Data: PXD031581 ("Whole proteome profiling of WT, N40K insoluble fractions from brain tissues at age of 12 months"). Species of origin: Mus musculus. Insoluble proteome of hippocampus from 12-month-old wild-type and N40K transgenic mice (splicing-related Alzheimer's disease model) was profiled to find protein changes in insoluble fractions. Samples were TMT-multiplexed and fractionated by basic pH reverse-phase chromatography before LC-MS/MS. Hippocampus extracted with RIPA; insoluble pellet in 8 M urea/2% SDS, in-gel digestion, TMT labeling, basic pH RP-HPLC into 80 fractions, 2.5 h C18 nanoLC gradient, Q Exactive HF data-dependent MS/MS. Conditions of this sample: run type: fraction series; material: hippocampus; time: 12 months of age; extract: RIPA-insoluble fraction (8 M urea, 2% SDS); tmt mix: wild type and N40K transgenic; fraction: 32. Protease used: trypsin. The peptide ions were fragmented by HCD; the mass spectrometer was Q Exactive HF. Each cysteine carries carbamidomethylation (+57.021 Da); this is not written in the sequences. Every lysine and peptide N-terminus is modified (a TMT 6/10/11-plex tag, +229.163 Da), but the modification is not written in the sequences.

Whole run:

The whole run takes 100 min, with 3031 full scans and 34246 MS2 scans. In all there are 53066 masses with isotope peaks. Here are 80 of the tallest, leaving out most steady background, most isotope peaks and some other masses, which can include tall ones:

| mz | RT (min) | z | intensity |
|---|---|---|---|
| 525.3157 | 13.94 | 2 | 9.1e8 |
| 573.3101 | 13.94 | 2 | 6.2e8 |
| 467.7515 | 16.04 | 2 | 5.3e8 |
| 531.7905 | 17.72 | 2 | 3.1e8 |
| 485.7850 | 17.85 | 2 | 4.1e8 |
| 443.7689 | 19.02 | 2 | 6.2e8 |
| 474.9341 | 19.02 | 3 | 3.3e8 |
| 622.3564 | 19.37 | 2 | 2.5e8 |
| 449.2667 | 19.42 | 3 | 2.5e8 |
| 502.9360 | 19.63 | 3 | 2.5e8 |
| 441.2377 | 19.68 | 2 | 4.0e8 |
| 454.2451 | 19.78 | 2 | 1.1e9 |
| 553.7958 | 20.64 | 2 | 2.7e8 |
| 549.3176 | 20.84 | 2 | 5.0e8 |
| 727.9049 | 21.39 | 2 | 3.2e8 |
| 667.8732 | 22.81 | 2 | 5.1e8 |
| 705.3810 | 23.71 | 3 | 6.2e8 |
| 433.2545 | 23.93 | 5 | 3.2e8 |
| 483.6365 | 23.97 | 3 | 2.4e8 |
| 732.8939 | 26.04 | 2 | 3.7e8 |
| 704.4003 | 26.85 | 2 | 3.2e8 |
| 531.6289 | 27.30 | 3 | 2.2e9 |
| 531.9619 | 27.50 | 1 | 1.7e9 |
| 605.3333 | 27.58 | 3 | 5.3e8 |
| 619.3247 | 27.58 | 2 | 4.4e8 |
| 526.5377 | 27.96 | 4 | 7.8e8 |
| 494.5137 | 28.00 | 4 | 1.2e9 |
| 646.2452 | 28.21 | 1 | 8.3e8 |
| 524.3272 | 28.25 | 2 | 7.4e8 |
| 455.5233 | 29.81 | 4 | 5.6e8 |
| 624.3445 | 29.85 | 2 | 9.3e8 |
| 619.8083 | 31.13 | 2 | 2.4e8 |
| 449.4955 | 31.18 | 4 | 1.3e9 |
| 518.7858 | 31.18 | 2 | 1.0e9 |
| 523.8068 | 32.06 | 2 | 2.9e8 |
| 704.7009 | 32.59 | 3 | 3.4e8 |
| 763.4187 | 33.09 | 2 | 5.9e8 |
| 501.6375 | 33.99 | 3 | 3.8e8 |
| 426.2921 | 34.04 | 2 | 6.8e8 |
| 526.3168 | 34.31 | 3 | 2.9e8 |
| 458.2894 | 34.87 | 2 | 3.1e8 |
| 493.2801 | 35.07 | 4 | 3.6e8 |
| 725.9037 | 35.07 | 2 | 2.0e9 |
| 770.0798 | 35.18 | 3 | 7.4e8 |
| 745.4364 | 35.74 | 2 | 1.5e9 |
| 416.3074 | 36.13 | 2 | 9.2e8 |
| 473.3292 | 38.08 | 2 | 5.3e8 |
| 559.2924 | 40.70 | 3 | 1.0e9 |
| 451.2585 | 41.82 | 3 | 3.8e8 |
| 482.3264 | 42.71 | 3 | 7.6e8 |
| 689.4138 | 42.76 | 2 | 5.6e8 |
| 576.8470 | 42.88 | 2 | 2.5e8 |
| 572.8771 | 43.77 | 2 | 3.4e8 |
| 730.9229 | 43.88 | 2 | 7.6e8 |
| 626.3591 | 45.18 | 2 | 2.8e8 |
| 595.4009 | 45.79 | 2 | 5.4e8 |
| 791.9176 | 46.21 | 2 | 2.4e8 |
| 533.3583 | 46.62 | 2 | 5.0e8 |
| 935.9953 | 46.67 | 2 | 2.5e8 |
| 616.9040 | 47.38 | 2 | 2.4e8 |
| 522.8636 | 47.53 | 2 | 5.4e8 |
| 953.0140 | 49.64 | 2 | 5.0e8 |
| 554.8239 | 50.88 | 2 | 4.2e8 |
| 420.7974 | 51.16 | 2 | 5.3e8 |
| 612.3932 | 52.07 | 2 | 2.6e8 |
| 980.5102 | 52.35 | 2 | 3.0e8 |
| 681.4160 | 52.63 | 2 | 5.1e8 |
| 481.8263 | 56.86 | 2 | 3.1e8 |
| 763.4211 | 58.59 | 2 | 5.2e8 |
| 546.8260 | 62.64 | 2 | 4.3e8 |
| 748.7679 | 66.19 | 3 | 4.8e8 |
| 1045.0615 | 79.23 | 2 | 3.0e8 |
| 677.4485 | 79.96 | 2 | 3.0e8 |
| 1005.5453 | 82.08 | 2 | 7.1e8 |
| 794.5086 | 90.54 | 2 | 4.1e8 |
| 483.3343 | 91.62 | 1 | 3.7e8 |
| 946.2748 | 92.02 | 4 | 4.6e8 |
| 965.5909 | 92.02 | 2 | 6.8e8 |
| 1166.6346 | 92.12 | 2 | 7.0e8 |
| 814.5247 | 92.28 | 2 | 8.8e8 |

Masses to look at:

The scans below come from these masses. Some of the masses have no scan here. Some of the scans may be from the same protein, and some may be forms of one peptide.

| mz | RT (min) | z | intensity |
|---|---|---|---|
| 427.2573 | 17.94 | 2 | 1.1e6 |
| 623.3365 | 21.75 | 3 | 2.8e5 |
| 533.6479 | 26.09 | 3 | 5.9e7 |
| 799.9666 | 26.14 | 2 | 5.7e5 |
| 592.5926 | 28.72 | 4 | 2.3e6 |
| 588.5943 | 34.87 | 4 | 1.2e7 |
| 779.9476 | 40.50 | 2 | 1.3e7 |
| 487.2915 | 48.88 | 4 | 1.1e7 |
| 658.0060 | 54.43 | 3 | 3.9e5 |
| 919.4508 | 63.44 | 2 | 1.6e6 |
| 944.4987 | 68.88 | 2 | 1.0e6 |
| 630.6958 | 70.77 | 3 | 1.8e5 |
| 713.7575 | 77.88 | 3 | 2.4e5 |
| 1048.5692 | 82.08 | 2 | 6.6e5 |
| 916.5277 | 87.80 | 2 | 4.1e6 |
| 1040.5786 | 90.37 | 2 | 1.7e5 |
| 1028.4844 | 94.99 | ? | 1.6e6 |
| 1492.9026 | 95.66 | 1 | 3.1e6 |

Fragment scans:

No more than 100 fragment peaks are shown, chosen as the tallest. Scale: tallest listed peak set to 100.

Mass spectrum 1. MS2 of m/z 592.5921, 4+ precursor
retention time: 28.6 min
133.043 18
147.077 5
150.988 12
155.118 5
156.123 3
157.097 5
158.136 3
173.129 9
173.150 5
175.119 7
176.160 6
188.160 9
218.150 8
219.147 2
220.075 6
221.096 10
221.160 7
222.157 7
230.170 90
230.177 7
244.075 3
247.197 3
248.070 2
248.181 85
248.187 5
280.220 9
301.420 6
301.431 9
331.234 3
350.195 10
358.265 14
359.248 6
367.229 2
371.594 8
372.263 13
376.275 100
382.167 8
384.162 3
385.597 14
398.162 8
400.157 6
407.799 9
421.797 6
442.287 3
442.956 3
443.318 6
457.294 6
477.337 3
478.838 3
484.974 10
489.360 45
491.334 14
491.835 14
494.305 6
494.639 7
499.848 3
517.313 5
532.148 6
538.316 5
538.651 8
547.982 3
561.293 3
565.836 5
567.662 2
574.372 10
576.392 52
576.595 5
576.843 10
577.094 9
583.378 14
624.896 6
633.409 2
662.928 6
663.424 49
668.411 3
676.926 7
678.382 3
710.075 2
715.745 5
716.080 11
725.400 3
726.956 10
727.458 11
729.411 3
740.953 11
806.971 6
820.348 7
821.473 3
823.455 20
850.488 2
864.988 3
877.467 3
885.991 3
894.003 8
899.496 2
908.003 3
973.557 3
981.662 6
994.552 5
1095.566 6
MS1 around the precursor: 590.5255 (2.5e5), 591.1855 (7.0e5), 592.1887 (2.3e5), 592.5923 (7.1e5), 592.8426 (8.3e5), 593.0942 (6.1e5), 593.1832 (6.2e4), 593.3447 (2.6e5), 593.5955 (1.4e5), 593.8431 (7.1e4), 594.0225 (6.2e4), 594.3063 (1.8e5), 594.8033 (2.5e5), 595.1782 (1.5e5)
Fragment assignments: 133.043 (immonium C(cam)); 230.170 (cleaved tag); 358.265 (y1-H2O); 359.248 (y1-NH3); 372.263 (b3++); 376.275 (y1); 421.797 (b4++); 489.360 (y2); 491.334 (b5-NH3++); 491.835 (b5-NH3++ 13C); 499.848 (b5++); 576.392 (y3); 576.595 (p-CH4SO++++); 576.843 (p-CH4SO++++ 13C); 577.094 (p-CH4SO++++ 13C2); 583.378 (b7-NH3++); 663.424 (y4); 823.455 (y5); 981.662 (b5-NH3)
Hits:
1) KGVVRPSM[Oxidation]SQCSSLK, probability 0.80
2) KGVVRP[Oxidation]SMSQCSSLK, probability 0.20
The fragments leave the site open.
From: IQ motif and SEC7 domain-containing protein 1 (Iqsec1, Q8R0S2)

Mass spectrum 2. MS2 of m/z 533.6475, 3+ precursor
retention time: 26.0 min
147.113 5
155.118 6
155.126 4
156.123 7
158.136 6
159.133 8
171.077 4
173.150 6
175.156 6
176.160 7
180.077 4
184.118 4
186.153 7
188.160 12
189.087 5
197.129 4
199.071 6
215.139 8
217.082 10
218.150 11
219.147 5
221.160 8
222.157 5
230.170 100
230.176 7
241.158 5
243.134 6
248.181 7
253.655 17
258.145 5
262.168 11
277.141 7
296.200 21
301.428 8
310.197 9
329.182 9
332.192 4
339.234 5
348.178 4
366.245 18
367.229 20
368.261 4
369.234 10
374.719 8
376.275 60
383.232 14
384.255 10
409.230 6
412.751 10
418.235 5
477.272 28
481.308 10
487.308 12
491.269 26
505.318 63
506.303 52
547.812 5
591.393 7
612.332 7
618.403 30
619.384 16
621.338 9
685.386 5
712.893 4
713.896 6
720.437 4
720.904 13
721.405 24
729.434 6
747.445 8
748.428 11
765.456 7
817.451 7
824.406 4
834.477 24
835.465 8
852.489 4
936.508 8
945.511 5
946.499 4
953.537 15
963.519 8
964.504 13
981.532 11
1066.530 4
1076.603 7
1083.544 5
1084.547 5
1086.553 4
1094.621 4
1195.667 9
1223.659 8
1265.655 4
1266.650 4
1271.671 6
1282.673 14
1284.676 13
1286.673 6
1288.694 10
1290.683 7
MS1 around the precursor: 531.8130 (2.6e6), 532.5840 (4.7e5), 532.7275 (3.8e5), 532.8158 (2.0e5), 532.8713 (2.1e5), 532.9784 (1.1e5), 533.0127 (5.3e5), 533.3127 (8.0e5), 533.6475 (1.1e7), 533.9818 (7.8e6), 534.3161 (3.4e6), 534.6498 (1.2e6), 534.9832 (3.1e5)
Fragment assignments: 184.118 (b1++); 189.087 (int(ES-CO)); 199.071 (int(ES-H2O)); 215.139 (int(IE-CO)); 217.082 (int(ES)); 230.170 (cleaved tag); 243.134 (int(IE)); 253.655 (b2-NH3++); 262.168 (b2++); 310.197 (b3-NH3++); 339.234 (a1); 367.229 (b1); 374.719 (b4-NH3++); 376.275 (y1); 383.232 (b4++); 409.230 (y5-NH3++); 418.235 (b5-NH3++); 487.308 (y2-H2O); 491.269 (b6++); 505.318 (y2); 506.303 (b2-NH3); 547.812 (b7++); 612.332 (b8++); 618.403 (y3); 619.384 (b3-NH3); 729.434 (y4-H2O); 747.445 (y4); 748.428 (b4-NH3); 765.456 (b4); 817.451 (y5-NH3); 834.477 (y5); 835.465 (b5-NH3); 852.489 (b5); 945.511 (y6-H2O); 946.499 (y6-NH3); 953.537 (a6); 963.519 (y6); 964.504 (b6-NH3); 981.532 (b6); 1076.603 (y7); 1094.621 (b7); 1195.667 (a8); 1223.659 (b8)
Hits:
1) HRIESELEK, probability 0.99
From: IQ motif and SEC7 domain-containing protein 1 (Iqsec1, Q8R0S2)

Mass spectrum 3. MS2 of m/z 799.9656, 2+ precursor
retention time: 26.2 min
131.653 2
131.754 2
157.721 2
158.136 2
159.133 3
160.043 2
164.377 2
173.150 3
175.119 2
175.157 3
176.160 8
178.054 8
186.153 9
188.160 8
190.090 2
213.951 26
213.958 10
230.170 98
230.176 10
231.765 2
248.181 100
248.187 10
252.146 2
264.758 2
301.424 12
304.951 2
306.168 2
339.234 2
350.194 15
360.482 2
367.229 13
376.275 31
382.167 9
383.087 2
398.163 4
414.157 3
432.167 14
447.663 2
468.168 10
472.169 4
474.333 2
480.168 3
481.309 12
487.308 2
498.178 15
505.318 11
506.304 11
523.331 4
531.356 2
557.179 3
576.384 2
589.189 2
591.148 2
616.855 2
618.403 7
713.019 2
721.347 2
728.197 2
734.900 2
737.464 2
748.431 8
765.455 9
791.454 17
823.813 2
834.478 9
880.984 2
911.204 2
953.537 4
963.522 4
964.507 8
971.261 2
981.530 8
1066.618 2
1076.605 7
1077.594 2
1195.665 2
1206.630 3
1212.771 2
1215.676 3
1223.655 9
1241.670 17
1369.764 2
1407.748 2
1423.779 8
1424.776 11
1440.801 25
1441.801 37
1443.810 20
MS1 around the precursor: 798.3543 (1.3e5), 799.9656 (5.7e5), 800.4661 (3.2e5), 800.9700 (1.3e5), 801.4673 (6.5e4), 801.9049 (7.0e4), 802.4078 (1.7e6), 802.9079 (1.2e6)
The same neutral mass as scan 2, in a different charge state and at about the same time. Shared peaks include scan 2's b6, b8, y1, y2, y3, y5, y6 and y7.
Fragment assignments: 230.170 (cleaved tag); 339.234 (a1); 367.229 (b1); 376.275 (y1); 487.308 (y2-H2O); 505.318 (y2); 506.304 (b2-NH3); 523.331 (b2); 616.855 (y8++); 618.403 (y3); 737.464 (a4); 748.431 (b4-NH3); 765.455 (b4); 791.454 (p-NH3++); 834.478 (y5); 953.537 (a6); 963.522 (y6); 964.507 (b6-NH3); 981.530 (b6); 1076.605 (y7); 1077.594 (b7-NH3); 1195.665 (a8); 1206.630 (b8-NH3); 1215.676 (y8-NH3); 1223.655 (b8)
Hits:
1) HRIESELEK, probability 0.99
From: IQ motif and SEC7 domain-containing protein 1 (Iqsec1, Q8R0S2)

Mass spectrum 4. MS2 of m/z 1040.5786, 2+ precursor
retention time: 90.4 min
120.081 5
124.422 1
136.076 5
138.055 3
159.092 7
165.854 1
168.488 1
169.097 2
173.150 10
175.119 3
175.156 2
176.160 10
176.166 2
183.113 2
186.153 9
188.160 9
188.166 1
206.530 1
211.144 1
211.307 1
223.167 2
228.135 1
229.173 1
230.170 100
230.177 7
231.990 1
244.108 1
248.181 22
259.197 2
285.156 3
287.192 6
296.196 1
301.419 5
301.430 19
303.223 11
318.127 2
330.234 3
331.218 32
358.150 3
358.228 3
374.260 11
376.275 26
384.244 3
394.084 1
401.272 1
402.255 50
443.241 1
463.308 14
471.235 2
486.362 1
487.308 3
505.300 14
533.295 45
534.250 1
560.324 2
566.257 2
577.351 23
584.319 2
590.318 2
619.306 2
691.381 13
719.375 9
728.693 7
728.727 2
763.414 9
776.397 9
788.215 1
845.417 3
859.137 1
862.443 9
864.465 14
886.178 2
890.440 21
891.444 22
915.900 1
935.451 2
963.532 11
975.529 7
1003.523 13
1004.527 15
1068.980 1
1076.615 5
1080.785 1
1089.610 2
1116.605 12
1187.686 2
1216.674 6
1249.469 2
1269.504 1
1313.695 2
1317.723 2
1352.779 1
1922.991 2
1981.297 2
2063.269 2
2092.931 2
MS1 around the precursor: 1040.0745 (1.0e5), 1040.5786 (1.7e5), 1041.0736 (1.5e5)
Fragment assignments: 159.092 (immonium W); 228.135 (int(NL)); 230.170 (cleaved tag); 244.108 (int(WG)); 285.156 (int(GNL)); 303.223 (a1); 318.127 (int(MW)); 331.218 (b1); 358.150 (int(WGN)); 374.260 (a2); 376.275 (y1); 384.244 (b2-H2O); 402.255 (b2); 463.308 (y2); 471.235 (int(WGNL)); 505.300 (a3); 533.295 (b3); 560.324 (y3-NH3); 577.351 (y3); 691.381 (a4); 719.375 (b4); 763.414 (y5); 776.397 (b5); 862.443 (a6); 864.465 (y6); 890.440 (b6); 891.444 (b6 13C); 963.532 (y7); 975.529 (a7); 1003.523 (b7); 1004.527 (b7 13C); 1076.615 (y8); 1116.605 (b8)
Hits:
1) TAMWGNLLVTADNSK isolated at M+1, probability 0.99
From: Anion exchange protein (Slc4a10, R4H243)

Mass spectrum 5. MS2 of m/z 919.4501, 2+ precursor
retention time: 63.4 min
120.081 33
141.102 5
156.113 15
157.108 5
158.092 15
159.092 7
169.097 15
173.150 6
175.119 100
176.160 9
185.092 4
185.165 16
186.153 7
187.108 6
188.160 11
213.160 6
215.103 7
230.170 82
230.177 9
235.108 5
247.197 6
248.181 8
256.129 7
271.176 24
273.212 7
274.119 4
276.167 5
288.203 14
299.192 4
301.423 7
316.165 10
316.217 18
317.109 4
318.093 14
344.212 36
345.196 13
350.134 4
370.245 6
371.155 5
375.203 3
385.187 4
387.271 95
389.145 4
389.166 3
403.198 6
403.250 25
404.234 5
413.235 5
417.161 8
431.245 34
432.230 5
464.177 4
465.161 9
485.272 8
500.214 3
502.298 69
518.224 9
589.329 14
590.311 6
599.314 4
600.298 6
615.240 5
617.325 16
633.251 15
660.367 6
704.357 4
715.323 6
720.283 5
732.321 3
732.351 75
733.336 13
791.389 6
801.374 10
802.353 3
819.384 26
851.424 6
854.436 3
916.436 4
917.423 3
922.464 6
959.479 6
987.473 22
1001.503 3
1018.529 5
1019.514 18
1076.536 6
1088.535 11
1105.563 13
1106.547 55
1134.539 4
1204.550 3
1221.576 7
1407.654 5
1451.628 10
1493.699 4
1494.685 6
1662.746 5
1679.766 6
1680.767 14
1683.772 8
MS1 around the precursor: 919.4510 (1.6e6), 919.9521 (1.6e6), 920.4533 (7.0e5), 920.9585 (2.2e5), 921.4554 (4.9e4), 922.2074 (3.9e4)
Fragment assignments: 120.081 (immonium F); 141.102 (int(PA-CO)); 157.108 (y1-H2O); 158.092 (y1-NH3); 159.092 (immonium W); 169.097 (int(PA)); 175.119 (y1); 185.092 (int(SP)); 185.165 (int(VI-CO)); 187.108 (int(DV-CO)); 213.160 (int(VI)); 215.103 (int(DV)); 230.170 (cleaved tag); 235.108 (int(FS)); 256.129 (int(SPA)); 271.176 (y2-NH3); 274.119 (int(SW)); 288.203 (y2); 316.165 (int(PAF)); 316.217 (a1); 318.093 (int(SN[Deamidated]D)); 344.212 (b1); 350.134 (int(FSN[Deamidated])); 370.245 (y3-NH3); 371.155 (int(DSPA)); 387.271 (y3); 389.145 (int(SWD)); 403.198 (int(SPAF)); 403.250 (a2); 413.235 (b2-H2O); 417.161 (int(SN[Deamidated]DV)); 431.245 (b2); 465.161 (int(FSN[Deamidated]D)); 485.272 (y4-NH3); 502.298 (y4); 518.224 (int(PAFSN[Deamidated])); 589.329 (a3); 599.314 (b3-H2O); 600.298 (b3-NH3); 617.325 (b3); 633.251 (int(PAFSN[Deamidated]D)); 704.357 (y6); 715.323 (b4-NH3); 732.351 (b4); 791.389 (a5); 801.374 (b5-H2O); 802.353 (b5-NH3); 819.384 (b5); 851.424 (y7); 916.436 (b6); 922.464 (y8); 959.479 (a7); 987.473 (b7); 1001.503 (y9-H2O); 1019.514 (y9); 1088.535 (y10-H2O); 1106.547 (y10); 1134.539 (b8); 1204.550 (b9-NH3); 1221.576 (b9); 1407.654 (y12); 1451.628 (b11); 1494.685 (y13)
Hits:
1) NSWDSPAFSN[Deamidated]DVIR, probability 0.98
From: IQ motif and SEC7 domain-containing protein 1 (Iqsec1, Q8R0S2)

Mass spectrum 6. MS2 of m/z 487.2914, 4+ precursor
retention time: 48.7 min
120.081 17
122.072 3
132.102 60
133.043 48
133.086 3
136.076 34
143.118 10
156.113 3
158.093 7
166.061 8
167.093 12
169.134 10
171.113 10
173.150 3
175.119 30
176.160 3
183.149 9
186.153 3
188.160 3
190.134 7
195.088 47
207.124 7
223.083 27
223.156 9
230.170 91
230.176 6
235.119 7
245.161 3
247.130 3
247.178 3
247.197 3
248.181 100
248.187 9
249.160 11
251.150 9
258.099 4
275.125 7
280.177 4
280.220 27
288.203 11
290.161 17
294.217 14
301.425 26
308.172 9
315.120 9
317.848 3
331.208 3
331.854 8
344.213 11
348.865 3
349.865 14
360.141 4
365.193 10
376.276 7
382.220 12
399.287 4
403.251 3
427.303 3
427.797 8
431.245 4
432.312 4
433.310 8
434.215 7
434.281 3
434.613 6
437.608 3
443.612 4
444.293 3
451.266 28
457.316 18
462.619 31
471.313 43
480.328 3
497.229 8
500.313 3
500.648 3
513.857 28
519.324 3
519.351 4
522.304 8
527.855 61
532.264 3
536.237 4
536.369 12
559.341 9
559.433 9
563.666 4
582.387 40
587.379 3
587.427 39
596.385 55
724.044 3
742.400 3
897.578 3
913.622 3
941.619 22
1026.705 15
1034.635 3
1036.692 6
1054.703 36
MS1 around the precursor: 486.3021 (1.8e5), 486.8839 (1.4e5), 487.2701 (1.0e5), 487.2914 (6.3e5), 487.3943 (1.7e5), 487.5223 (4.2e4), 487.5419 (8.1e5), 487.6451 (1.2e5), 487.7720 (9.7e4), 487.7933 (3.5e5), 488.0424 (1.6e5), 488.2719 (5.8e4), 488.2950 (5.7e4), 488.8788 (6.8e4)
Fragment assignments: 132.102 (y1); 133.043 (immonium C(cam)); 230.170 (cleaved tag); 294.217 (b1++); 308.172 (int(HGL)); 365.193 (int(HGLG)); 399.287 (b3++); 427.797 (b4++); 443.612 (b8+++); 462.619 (b9+++); 471.313 (b5++); 500.313 (b10+++); 500.648 (b10+++ 13C); 519.324 (b11+++); 527.855 (b6++); 559.433 (a1); 587.379 (b7-H2O++); 587.427 (b1); 596.385 (b7++); 913.622 (a5); 941.619 (b5); 1026.705 (a6); 1036.692 (b6-H2O); 1054.703 (b6)
Hits:
1) KPIGSLHHGLGCVL, probability 0.99
From: IQ motif and SEC7 domain-containing protein 1 (Iqsec1, Q8R0S2)

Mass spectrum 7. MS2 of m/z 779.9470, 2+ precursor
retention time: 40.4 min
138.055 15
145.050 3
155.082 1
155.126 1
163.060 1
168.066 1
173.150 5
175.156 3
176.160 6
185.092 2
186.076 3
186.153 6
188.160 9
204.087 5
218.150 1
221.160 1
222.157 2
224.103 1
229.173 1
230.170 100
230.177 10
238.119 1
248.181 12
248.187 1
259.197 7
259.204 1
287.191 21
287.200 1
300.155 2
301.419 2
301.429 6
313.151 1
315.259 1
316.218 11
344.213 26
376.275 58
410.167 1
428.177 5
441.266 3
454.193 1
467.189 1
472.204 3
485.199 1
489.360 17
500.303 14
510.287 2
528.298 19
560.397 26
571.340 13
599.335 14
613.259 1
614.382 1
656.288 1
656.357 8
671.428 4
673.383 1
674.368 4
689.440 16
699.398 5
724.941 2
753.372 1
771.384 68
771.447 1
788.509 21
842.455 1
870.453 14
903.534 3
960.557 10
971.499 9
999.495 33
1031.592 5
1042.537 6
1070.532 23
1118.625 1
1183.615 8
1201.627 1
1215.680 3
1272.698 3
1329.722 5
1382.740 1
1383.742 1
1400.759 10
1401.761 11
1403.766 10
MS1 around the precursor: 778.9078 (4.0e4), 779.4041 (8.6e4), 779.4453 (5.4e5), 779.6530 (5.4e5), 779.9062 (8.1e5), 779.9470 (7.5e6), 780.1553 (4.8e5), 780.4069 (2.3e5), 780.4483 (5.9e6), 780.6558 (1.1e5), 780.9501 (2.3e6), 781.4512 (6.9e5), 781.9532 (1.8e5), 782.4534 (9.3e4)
Fragment assignments: 155.082 (int(GP)); 185.092 (int(PS)); 230.170 (cleaved tag); 259.197 (a1); 287.191 (b1); 300.155 (int(VEA)); 313.151 (int(GPSA)); 316.218 (a2); 344.213 (b2); 376.275 (y1); 428.177 (int(PSAGD)); 441.266 (b3); 489.360 (y2); 500.303 (a4); 510.287 (b4-H2O); 528.298 (b4); 560.397 (y3); 571.340 (a5); 599.335 (b5); 656.357 (b6); 671.428 (y4-H2O); 689.440 (y4); 753.372 (b7-H2O); 771.384 (b7); 788.509 (y5); 842.455 (a8); 870.453 (b8); 903.534 (y6); 960.557 (y7); 971.499 (a9); 999.495 (b9); 1031.592 (y8); 1042.537 (a10); 1070.532 (b10); 1118.625 (y9); 1183.615 (b11); 1215.680 (y10); 1272.698 (y11)
Hits:
1) GGPSAGDVEAIK, probability 0.99
From: U2 small nuclear ribonucleoprotein A' (Snrpa1, P57784)

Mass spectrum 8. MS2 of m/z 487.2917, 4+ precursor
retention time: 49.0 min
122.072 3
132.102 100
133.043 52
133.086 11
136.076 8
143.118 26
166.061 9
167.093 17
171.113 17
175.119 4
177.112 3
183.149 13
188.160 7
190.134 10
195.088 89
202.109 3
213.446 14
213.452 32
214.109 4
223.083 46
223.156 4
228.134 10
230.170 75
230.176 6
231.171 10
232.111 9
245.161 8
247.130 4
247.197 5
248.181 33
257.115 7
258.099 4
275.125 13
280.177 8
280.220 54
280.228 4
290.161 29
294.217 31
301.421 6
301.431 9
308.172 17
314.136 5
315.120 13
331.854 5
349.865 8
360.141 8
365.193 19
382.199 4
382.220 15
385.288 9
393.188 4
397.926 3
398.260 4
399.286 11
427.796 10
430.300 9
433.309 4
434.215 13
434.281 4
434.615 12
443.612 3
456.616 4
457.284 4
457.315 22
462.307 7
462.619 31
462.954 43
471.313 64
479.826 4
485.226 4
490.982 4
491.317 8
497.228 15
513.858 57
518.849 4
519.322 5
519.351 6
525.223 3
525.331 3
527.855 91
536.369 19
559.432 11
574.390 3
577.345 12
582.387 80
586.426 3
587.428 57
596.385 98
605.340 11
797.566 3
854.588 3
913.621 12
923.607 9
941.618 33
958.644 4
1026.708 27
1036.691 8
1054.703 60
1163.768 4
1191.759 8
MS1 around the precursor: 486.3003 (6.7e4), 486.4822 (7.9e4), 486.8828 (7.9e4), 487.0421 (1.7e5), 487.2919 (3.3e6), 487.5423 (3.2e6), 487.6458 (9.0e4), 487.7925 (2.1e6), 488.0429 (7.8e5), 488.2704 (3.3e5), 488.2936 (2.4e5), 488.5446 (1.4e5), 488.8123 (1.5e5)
The same precursor as scan 6 and at about the same time. The peaks in common include scan 6's b5++, b6, b6++, b7++, b8+++, b9+++, b11+++ and y1.
Fragment assignments: 132.102 (y1); 133.043 (immonium C(cam)); 228.134 (int(GLG)); 230.170 (cleaved tag); 231.171 (y2); 294.217 (b1++); 308.172 (int(HGL)); 365.193 (int(HGLG)); 397.926 (b7+++); 398.260 (b7+++ 13C); 399.286 (b3++); 427.796 (b4++); 443.612 (b8+++); 462.307 (b5-H2O++); 462.619 (b9+++); 462.954 (b9+++ 13C); 471.313 (b5++); 518.849 (b6-H2O++); 519.322 (b11+++); 527.855 (b6++); 559.432 (a1); 587.428 (b1); 596.385 (b7++); 605.340 (int(PIGSLH)); 797.566 (b3); 854.588 (b4); 913.621 (a5); 923.607 (b5-H2O); 941.618 (b5); 1026.708 (a6); 1036.691 (b6-H2O); 1054.703 (b6); 1163.768 (a7); 1191.759 (b7)
Hits:
1) KPIGSLHHGLGCVL, probability 0.99
From: IQ motif and SEC7 domain-containing protein 1 (Iqsec1, Q8R0S2)

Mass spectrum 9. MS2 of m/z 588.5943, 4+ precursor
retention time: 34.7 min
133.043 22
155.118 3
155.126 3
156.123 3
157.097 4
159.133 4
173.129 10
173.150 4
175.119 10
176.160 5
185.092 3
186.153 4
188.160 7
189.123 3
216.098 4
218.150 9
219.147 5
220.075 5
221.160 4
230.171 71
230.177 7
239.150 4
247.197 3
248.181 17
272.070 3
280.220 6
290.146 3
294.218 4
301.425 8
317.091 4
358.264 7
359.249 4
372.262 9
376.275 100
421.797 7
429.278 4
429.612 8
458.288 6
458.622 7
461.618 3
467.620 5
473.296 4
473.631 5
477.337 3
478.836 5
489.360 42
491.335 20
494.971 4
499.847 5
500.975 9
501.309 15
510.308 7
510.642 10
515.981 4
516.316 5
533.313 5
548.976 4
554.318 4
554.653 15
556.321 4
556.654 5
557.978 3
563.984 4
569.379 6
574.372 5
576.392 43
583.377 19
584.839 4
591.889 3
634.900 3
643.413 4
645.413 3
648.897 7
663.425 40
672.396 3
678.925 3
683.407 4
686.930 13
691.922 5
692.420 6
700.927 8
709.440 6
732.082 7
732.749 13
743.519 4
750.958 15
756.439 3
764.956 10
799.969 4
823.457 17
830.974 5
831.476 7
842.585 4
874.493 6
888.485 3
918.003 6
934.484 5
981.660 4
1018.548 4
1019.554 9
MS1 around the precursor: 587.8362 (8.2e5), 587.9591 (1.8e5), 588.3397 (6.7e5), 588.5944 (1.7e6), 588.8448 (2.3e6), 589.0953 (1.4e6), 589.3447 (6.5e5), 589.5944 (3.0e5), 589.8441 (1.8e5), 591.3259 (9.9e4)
Fragment assignments: 133.043 (immonium C(cam)); 157.097 (int(GV)); 185.092 (int(PS)); 216.098 (int(SQ)); 230.171 (cleaved tag); 294.218 (b1++); 358.264 (y1-H2O); 359.249 (y1-NH3); 372.262 (b3++); 376.275 (y1); 421.797 (b4++); 467.620 (b9+++); 489.360 (y2); 491.335 (b5-NH3++); 499.847 (b5++); 510.308 (b10+++); 510.642 (b10+++ 13C); 576.392 (y3); 583.377 (b7-NH3++); 591.889 (b7++); 645.413 (y4-H2O); 648.897 (b8-NH3++); 663.425 (y4); 691.922 (b9-H2O++); 692.420 (b9-H2O++ 13C); 700.927 (b9++); 743.519 (b3); 756.439 (b10-NH3++); 764.956 (b10++); 823.457 (y5); 842.585 (b4); 888.485 (b12++); 934.484 (y6-NH3); 981.660 (b5-NH3)
Hits:
1) KGVVRPSMSQCSSLK, probability 0.99
From: IQ motif and SEC7 domain-containing protein 1 (Iqsec1, Q8R0S2)

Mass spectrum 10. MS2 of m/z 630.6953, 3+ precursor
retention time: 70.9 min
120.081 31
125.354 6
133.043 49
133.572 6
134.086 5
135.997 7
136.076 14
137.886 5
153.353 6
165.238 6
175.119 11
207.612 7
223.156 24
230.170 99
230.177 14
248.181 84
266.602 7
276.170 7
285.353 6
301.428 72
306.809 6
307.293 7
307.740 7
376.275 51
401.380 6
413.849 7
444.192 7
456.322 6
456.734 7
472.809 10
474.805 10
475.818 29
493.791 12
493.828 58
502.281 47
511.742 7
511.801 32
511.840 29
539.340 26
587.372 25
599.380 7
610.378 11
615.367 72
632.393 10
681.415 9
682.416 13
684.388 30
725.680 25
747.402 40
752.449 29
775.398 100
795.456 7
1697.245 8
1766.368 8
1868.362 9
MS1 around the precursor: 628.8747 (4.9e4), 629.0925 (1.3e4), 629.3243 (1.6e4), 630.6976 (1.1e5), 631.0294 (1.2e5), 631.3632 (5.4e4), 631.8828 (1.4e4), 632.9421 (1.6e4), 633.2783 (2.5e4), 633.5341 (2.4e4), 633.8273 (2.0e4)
Fragment assignments: 133.043 (immonium C(cam)); 136.076 (immonium Y); 230.170 (cleaved tag); 376.275 (y1); 456.734 (b7++); 502.281 (b4); 539.340 (y2); 587.372 (a5); 610.378 (y3); 615.367 (b5); 681.415 (y4); 747.402 (a6); 752.449 (y5); 775.398 (b6)
Hits:
1) AGGSLCHILAAAYK, probability 0.99
From: SWI/SNF complex subunit SMARCC2 (Smarcc2, Q6PDG5)

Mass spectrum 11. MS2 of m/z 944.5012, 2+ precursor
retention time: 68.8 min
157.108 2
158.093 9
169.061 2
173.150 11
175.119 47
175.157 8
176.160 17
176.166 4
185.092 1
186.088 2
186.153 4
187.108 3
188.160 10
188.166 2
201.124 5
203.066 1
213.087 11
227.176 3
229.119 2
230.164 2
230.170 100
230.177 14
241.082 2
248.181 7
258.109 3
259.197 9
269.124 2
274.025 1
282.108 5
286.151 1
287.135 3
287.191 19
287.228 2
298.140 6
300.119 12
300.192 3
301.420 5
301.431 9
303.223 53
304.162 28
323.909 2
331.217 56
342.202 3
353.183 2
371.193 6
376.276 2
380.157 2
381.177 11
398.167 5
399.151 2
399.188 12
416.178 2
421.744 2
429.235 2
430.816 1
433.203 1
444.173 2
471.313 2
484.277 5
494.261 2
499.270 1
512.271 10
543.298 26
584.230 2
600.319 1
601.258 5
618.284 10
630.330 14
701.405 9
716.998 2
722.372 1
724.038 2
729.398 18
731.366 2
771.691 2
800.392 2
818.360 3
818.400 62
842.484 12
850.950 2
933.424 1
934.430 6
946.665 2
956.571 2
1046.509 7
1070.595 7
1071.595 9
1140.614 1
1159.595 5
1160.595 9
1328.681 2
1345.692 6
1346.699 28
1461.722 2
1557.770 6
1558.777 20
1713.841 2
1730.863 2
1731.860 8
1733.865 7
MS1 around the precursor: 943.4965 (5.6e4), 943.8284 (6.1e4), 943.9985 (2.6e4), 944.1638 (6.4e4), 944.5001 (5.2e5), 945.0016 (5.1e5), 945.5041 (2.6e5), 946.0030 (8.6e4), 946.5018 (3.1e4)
Fragment assignments: 157.108 (y1-H2O); 158.093 (y1-NH3); 175.119 (y1); 185.092 (int(PD-CO)); 186.088 (int(GQ)); 187.108 (int(SV)); 201.124 (int(SL)); 203.066 (int(DS)); 213.087 (int(PD)); 227.176 (int(II)); 229.119 (int(ID)); 230.170 (cleaved tag); 258.109 (int(QE)); 282.108 (int(PDS-H2O)); 286.151 (y2-H2O); 287.135 (y2-NH3); 300.119 (int(PDS)); 300.192 (int(SVI)); 303.223 (a1); 304.162 (y2); 331.217 (b1); 342.202 (int(IID)); 399.188 (int(PDSV)); 416.178 (y3-NH3); 429.235 (int(IIDS)); 433.203 (y3); 444.173 (int(GQEE)); 512.271 (int(PDSVI)); 543.298 (b3); 601.258 (y5-NH3); 618.284 (y5); 630.330 (b4); 701.405 (a5); 729.398 (b5); 731.366 (y6); 800.392 (y7-H2O); 818.400 (y7); 842.484 (b6); 933.424 (y8); 1046.509 (y9); 1070.595 (b8); 1159.595 (y10); 1328.681 (y12-NH3); 1345.692 (y12); 1557.770 (y14)
Hits:
1) TPDSVIIDSLGQEER, probability 0.99
From: Phospholipid-transporting ATPase IA (Atp8a1, P70704)

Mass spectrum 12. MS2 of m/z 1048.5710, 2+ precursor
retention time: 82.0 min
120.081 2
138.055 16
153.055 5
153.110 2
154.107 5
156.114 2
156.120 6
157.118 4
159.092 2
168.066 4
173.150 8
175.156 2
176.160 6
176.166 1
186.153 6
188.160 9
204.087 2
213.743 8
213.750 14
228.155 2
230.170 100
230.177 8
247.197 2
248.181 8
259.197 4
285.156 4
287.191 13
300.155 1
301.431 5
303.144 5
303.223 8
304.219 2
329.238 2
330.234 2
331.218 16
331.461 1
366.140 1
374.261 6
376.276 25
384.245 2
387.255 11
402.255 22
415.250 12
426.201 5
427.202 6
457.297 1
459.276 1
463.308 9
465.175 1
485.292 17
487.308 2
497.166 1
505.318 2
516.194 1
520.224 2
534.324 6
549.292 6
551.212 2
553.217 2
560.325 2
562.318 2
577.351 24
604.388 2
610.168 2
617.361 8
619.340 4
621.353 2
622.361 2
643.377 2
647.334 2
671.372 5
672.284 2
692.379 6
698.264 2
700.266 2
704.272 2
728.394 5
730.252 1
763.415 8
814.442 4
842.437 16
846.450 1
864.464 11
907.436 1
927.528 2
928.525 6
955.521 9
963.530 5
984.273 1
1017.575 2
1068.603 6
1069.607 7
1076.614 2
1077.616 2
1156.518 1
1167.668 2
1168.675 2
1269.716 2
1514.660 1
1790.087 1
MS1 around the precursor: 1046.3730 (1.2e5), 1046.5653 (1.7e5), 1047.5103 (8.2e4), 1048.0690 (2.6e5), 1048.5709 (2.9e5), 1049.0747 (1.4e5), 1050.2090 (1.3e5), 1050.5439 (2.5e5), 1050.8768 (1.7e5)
Fragment assignments: 159.092 (immonium W); 230.170 (cleaved tag); 285.156 (int(GNL)); 303.223 (a1); 331.218 (b1); 374.261 (a2); 376.276 (y1); 384.245 (b2-H2O); 402.255 (b2); 463.308 (y2); 485.292 (b3-CH4SO); 549.292 (b3); 560.325 (y3-NH3); 577.351 (y3); 671.372 (b4-CH4SO); 692.379 (y4); 728.394 (b5-CH4SO); 763.415 (y5); 842.437 (b6-CH4SO); 846.450 (y6-H2O); 864.464 (y6); 955.521 (b7-CH4SO); 963.530 (y7); 1068.603 (b8-CH4SO); 1069.607 (b8-CH4SO 13C); 1076.614 (y8); 1077.616 (y8 13C); 1167.668 (b9-CH4SO); 1168.675 (b9-CH4SO 13C)
Hits:
1) TAM[Oxidation]WGNLLVTADNSK isolated at M+1, probability 0.98
From: Anion exchange protein (Slc4a10, R4H243)

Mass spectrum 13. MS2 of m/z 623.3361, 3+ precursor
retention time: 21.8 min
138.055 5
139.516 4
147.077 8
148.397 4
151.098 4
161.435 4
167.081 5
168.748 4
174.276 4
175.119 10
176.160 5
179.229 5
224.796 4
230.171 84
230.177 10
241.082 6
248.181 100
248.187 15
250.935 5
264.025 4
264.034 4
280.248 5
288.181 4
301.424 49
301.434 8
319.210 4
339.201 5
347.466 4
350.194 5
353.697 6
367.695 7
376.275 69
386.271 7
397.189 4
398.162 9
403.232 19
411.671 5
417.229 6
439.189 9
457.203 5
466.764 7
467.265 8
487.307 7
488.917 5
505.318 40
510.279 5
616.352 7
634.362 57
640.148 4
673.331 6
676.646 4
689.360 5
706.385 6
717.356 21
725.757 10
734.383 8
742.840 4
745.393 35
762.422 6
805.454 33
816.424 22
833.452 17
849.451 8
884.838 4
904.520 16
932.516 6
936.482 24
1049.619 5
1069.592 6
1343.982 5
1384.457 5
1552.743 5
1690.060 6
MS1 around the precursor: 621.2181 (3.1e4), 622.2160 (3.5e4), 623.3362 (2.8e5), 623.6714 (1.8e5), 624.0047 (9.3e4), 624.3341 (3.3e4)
Fragment assignments: 230.171 (cleaved tag); 367.695 (b4++); 376.275 (y1); 386.271 (b1); 417.229 (b5++); 466.764 (b6++); 467.265 (b6++ 13C); 487.307 (y2-H2O); 505.318 (y2); 510.279 (b7++); 616.352 (y3-H2O); 634.362 (y3); 706.385 (a4); 717.356 (b4-NH3); 734.383 (b4); 745.393 (y4-NH3); 762.422 (y4); 805.454 (a5); 816.424 (b5-NH3); 833.452 (b5); 849.451 (y5); 904.520 (a6); 932.516 (b6); 936.482 (y6)
Hits:
1) RCSTVVSSQEEK, probability 0.99
From: Ankyrin repeat and KH domain containing 1 (Ankhd1, E9PUR0)

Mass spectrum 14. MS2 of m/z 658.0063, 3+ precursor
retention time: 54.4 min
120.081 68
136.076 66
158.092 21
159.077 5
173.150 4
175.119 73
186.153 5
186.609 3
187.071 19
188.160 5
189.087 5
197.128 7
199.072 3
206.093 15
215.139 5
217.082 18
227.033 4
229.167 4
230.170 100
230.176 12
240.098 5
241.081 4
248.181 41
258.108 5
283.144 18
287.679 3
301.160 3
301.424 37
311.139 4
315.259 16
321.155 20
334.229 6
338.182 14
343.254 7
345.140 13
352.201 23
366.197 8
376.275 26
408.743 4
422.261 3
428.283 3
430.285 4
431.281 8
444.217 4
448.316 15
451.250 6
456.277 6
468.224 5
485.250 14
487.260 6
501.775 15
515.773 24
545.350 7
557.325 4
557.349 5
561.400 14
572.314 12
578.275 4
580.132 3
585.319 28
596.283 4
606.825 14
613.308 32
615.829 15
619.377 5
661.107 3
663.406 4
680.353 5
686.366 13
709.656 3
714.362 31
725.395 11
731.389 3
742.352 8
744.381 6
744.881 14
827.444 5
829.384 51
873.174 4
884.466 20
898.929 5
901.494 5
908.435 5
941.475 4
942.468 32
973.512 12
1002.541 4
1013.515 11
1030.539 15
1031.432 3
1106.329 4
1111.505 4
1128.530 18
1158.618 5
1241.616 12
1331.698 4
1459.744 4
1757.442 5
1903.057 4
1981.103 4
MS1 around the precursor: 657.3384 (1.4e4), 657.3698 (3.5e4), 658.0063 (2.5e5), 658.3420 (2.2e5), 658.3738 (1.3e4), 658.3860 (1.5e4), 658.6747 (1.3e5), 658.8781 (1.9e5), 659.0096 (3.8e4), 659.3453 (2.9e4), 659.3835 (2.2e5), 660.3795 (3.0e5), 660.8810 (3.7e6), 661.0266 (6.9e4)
Fragment assignments: 120.081 (immonium F); 136.076 (immonium Y); 158.092 (y1-NH3); 159.077 (int(GE-CO)); 175.119 (y1); 187.071 (int(GE)); 189.087 (int(SE-CO)); 199.072 (int(SE-H2O)); 217.082 (int(SE)); 230.170 (cleaved tag); 240.098 (int(EQ-H2O)); 258.108 (int(EQ)); 283.144 (int(FY-CO)); 311.139 (int(FY)); 321.155 (y2-NH3); 338.182 (y2); 345.140 (int(SEQ)); 366.197 (b4++); 451.250 (b6++); 456.277 (b2-NH3); 468.224 (y3-NH3); 485.250 (y3); 515.773 (b7++); 572.314 (b8++); 585.319 (b3-NH3); 596.283 (y4-NH3); 606.825 (b9-H2O++); 613.308 (y4); 615.829 (b9++); 680.353 (b10++); 714.362 (b4-NH3); 731.389 (b4); 742.352 (y5); 744.381 (b11++); 827.444 (b5-NH3); 829.384 (y6); 884.466 (b6-NH3); 901.494 (b6); 942.468 (y7); 1002.541 (a7); 1013.515 (b7-NH3); 1030.539 (b7); 1111.505 (y9-NH3); 1128.530 (y9); 1241.616 (y10)
Hits:
1) SREELGELSEQFYR, probability 0.99
From: Lon protease homolog 2, peroxisomal (Lonp2, Q9DBN5)

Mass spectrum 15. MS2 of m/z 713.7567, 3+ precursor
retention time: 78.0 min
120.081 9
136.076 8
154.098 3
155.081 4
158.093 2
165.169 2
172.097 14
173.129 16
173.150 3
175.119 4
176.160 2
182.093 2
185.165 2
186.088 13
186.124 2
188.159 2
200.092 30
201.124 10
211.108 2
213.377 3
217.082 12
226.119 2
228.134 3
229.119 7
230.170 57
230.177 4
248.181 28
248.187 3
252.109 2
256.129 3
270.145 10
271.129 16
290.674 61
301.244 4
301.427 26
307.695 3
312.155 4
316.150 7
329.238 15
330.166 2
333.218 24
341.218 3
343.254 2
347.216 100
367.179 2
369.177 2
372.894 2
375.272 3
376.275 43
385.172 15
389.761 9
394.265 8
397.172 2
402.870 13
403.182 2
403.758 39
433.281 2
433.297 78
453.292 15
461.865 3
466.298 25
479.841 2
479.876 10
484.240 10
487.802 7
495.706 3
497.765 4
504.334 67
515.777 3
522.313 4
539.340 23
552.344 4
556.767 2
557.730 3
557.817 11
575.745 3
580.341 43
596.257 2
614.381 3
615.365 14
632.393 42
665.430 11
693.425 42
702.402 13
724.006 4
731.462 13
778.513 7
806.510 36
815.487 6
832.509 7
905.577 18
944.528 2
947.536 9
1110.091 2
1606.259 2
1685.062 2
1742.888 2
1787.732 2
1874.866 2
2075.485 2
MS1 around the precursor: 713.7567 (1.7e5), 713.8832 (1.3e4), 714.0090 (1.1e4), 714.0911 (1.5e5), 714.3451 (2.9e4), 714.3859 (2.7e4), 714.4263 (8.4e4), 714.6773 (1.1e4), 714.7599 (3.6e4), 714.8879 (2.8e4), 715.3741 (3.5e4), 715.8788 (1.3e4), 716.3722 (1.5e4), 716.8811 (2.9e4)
Fragment assignments: 173.129 (int(SL-CO)); 201.124 (int(SL)); 217.082 (int(DT)); 228.134 (int(NL)); 229.119 (int(LD)); 230.170 (cleaved tag); 252.109 (int(HN)); 290.674 (b3++); 301.244 (a1); 312.155 (int(LDT-H2O)); 316.150 (int(SLD)); 329.238 (b1); 330.166 (int(LDT)); 341.218 (int(NLL)); 347.216 (b4++); 376.275 (y1); 403.182 (int(SSLD)); 403.758 (b5++); 433.297 (y2); 453.292 (b6++); 466.298 (b2); 487.802 (b7-H2O++); 504.334 (y3); 552.344 (a3); 580.341 (b3); 614.381 (y4-H2O); 615.365 (y4-NH3); 632.393 (y4); 665.430 (a4); 693.425 (b4); 731.462 (y5); 778.513 (a5); 806.510 (b5); 815.487 (y6-NH3); 832.509 (y6); 905.577 (b6); 947.536 (y7)
Hits:
1) VHNLLVSSLDTVQAGK, probability 0.99
From: HEAT repeat-containing protein 5B (Heatr5b, Q8C547)

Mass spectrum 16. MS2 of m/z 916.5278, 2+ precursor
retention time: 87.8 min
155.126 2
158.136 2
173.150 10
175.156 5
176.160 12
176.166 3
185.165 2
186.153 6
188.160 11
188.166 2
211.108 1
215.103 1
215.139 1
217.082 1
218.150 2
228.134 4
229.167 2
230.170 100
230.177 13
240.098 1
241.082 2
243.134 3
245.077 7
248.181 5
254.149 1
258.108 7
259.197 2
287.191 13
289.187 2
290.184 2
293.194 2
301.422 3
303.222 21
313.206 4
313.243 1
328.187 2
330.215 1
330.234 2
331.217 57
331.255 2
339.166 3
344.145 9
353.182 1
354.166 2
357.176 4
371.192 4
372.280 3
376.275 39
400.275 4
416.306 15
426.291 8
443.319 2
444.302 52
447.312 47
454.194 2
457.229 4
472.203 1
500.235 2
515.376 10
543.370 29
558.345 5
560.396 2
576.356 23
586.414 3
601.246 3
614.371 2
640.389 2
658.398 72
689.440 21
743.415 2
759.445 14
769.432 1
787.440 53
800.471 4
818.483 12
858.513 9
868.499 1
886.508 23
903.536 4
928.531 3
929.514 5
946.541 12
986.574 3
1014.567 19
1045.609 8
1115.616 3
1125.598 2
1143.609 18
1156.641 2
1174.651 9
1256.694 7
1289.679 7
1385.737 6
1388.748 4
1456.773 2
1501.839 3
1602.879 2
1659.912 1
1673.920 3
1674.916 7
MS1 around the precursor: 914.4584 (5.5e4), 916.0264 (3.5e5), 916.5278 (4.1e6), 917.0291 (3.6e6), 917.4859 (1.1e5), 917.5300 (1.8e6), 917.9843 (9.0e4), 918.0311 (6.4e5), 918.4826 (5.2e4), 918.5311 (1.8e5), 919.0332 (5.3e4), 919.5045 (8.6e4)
Fragment assignments: 215.103 (int(VD)); 215.139 (int(EL-CO)); 217.082 (int(DE-CO)); 228.134 (int(VQ)); 230.170 (cleaved tag); 240.098 (int(QE-H2O)); 243.134 (int(EL)); 245.077 (int(DE)); 258.108 (int(QE)); 303.222 (a1); 328.187 (int(LVD)); 331.217 (b1); 339.166 (int(EVQ-H2O)); 344.145 (int(VDE)); 353.182 (int(QEL-H2O)); 357.176 (int(EVQ)); 371.192 (int(QEL)); 376.275 (y1); 416.306 (a2); 426.291 (b2-H2O); 444.302 (b2); 447.312 (y2); 457.229 (int(LVDE)); 472.203 (int(DEVQ)); 500.235 (int(QELE)); 515.376 (a3); 543.370 (b3); 558.345 (y3-H2O); 576.356 (y3); 640.389 (b4-H2O); 658.398 (b4); 689.440 (y4); 759.445 (a5); 769.432 (b5-H2O); 787.440 (b5); 800.471 (y5-H2O); 818.483 (y5); 858.513 (a6); 868.499 (b6-H2O); 886.508 (b6); 928.531 (y6-H2O); 929.514 (y6-NH3); 946.541 (y6); 986.574 (a7); 1014.567 (b7); 1045.609 (y7); 1115.616 (a8); 1125.598 (b8-H2O); 1143.609 (b8); 1156.641 (y8-H2O); 1174.651 (y8); 1256.694 (b9); 1289.679 (y9); 1385.737 (b10); 1388.748 (y10); 1456.773 (b11); 1501.839 (y11)
Hits:
1) TLVDEVQELEAK, probability 0.99
From: Phospholipid-transporting ATPase IA (Atp8a1, P70704)

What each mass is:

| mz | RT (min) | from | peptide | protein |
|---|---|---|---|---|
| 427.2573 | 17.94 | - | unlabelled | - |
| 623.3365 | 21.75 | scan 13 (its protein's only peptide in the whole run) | RCSTVVSSQEEK | Ankhd1 (rests on one peptide) |
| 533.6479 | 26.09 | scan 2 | HRIESELEK | Iqsec1 |
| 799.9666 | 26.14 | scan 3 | HRIESELEK | Iqsec1 |
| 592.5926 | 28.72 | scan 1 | KGVVRPSM[Oxidation]SQCSSLK (site uncertain) | Iqsec1 |
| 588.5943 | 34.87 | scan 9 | KGVVRPSMSQCSSLK | Iqsec1 |
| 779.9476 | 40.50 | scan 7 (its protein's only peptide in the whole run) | GGPSAGDVEAIK | Snrpa1 (rests on one peptide) |
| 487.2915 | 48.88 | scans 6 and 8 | KPIGSLHHGLGCVL | Iqsec1 |
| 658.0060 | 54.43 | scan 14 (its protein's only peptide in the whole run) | SREELGELSEQFYR | Lonp2 (rests on one peptide) |
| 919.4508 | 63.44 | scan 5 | NSWDSPAFSN[Deamidated]DVIR | Iqsec1 |
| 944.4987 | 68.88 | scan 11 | TPDSVIIDSLGQEER | Atp8a1 |
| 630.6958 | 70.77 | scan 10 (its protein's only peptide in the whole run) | AGGSLCHILAAAYK | Smarcc2 (rests on one peptide) |
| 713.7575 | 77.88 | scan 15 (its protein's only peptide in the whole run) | VHNLLVSSLDTVQAGK | Heatr5b (rests on one peptide) |
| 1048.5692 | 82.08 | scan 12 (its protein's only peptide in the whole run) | TAM[Oxidation]WGNLLVTADNSK isolated at M+1 | Slc4a10 (rests on one peptide) |
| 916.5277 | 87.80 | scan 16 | TLVDEVQELEAK | Atp8a1 |
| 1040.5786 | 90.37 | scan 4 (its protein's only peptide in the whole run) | TAMWGNLLVTADNSK isolated at M+1 | Slc4a10 (rests on one peptide) |
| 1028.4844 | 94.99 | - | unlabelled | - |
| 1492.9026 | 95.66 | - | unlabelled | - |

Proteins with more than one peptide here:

- Scans 1, 2, 3, 5, 6, 8 and 9: 4 peptides of IQ motif and SEC7 domain-containing protein 1 (Iqsec1, Q8R0S2). These scans cover residues 509-522, 731-744, 868-876 and 878-892 of its 961 residues.
- Scans 11 and 16: 2 peptides of Phospholipid-transporting ATPase IA (Atp8a1, P70704). These scans cover residues 526-540 and 1079-1090 of its 1164 residues.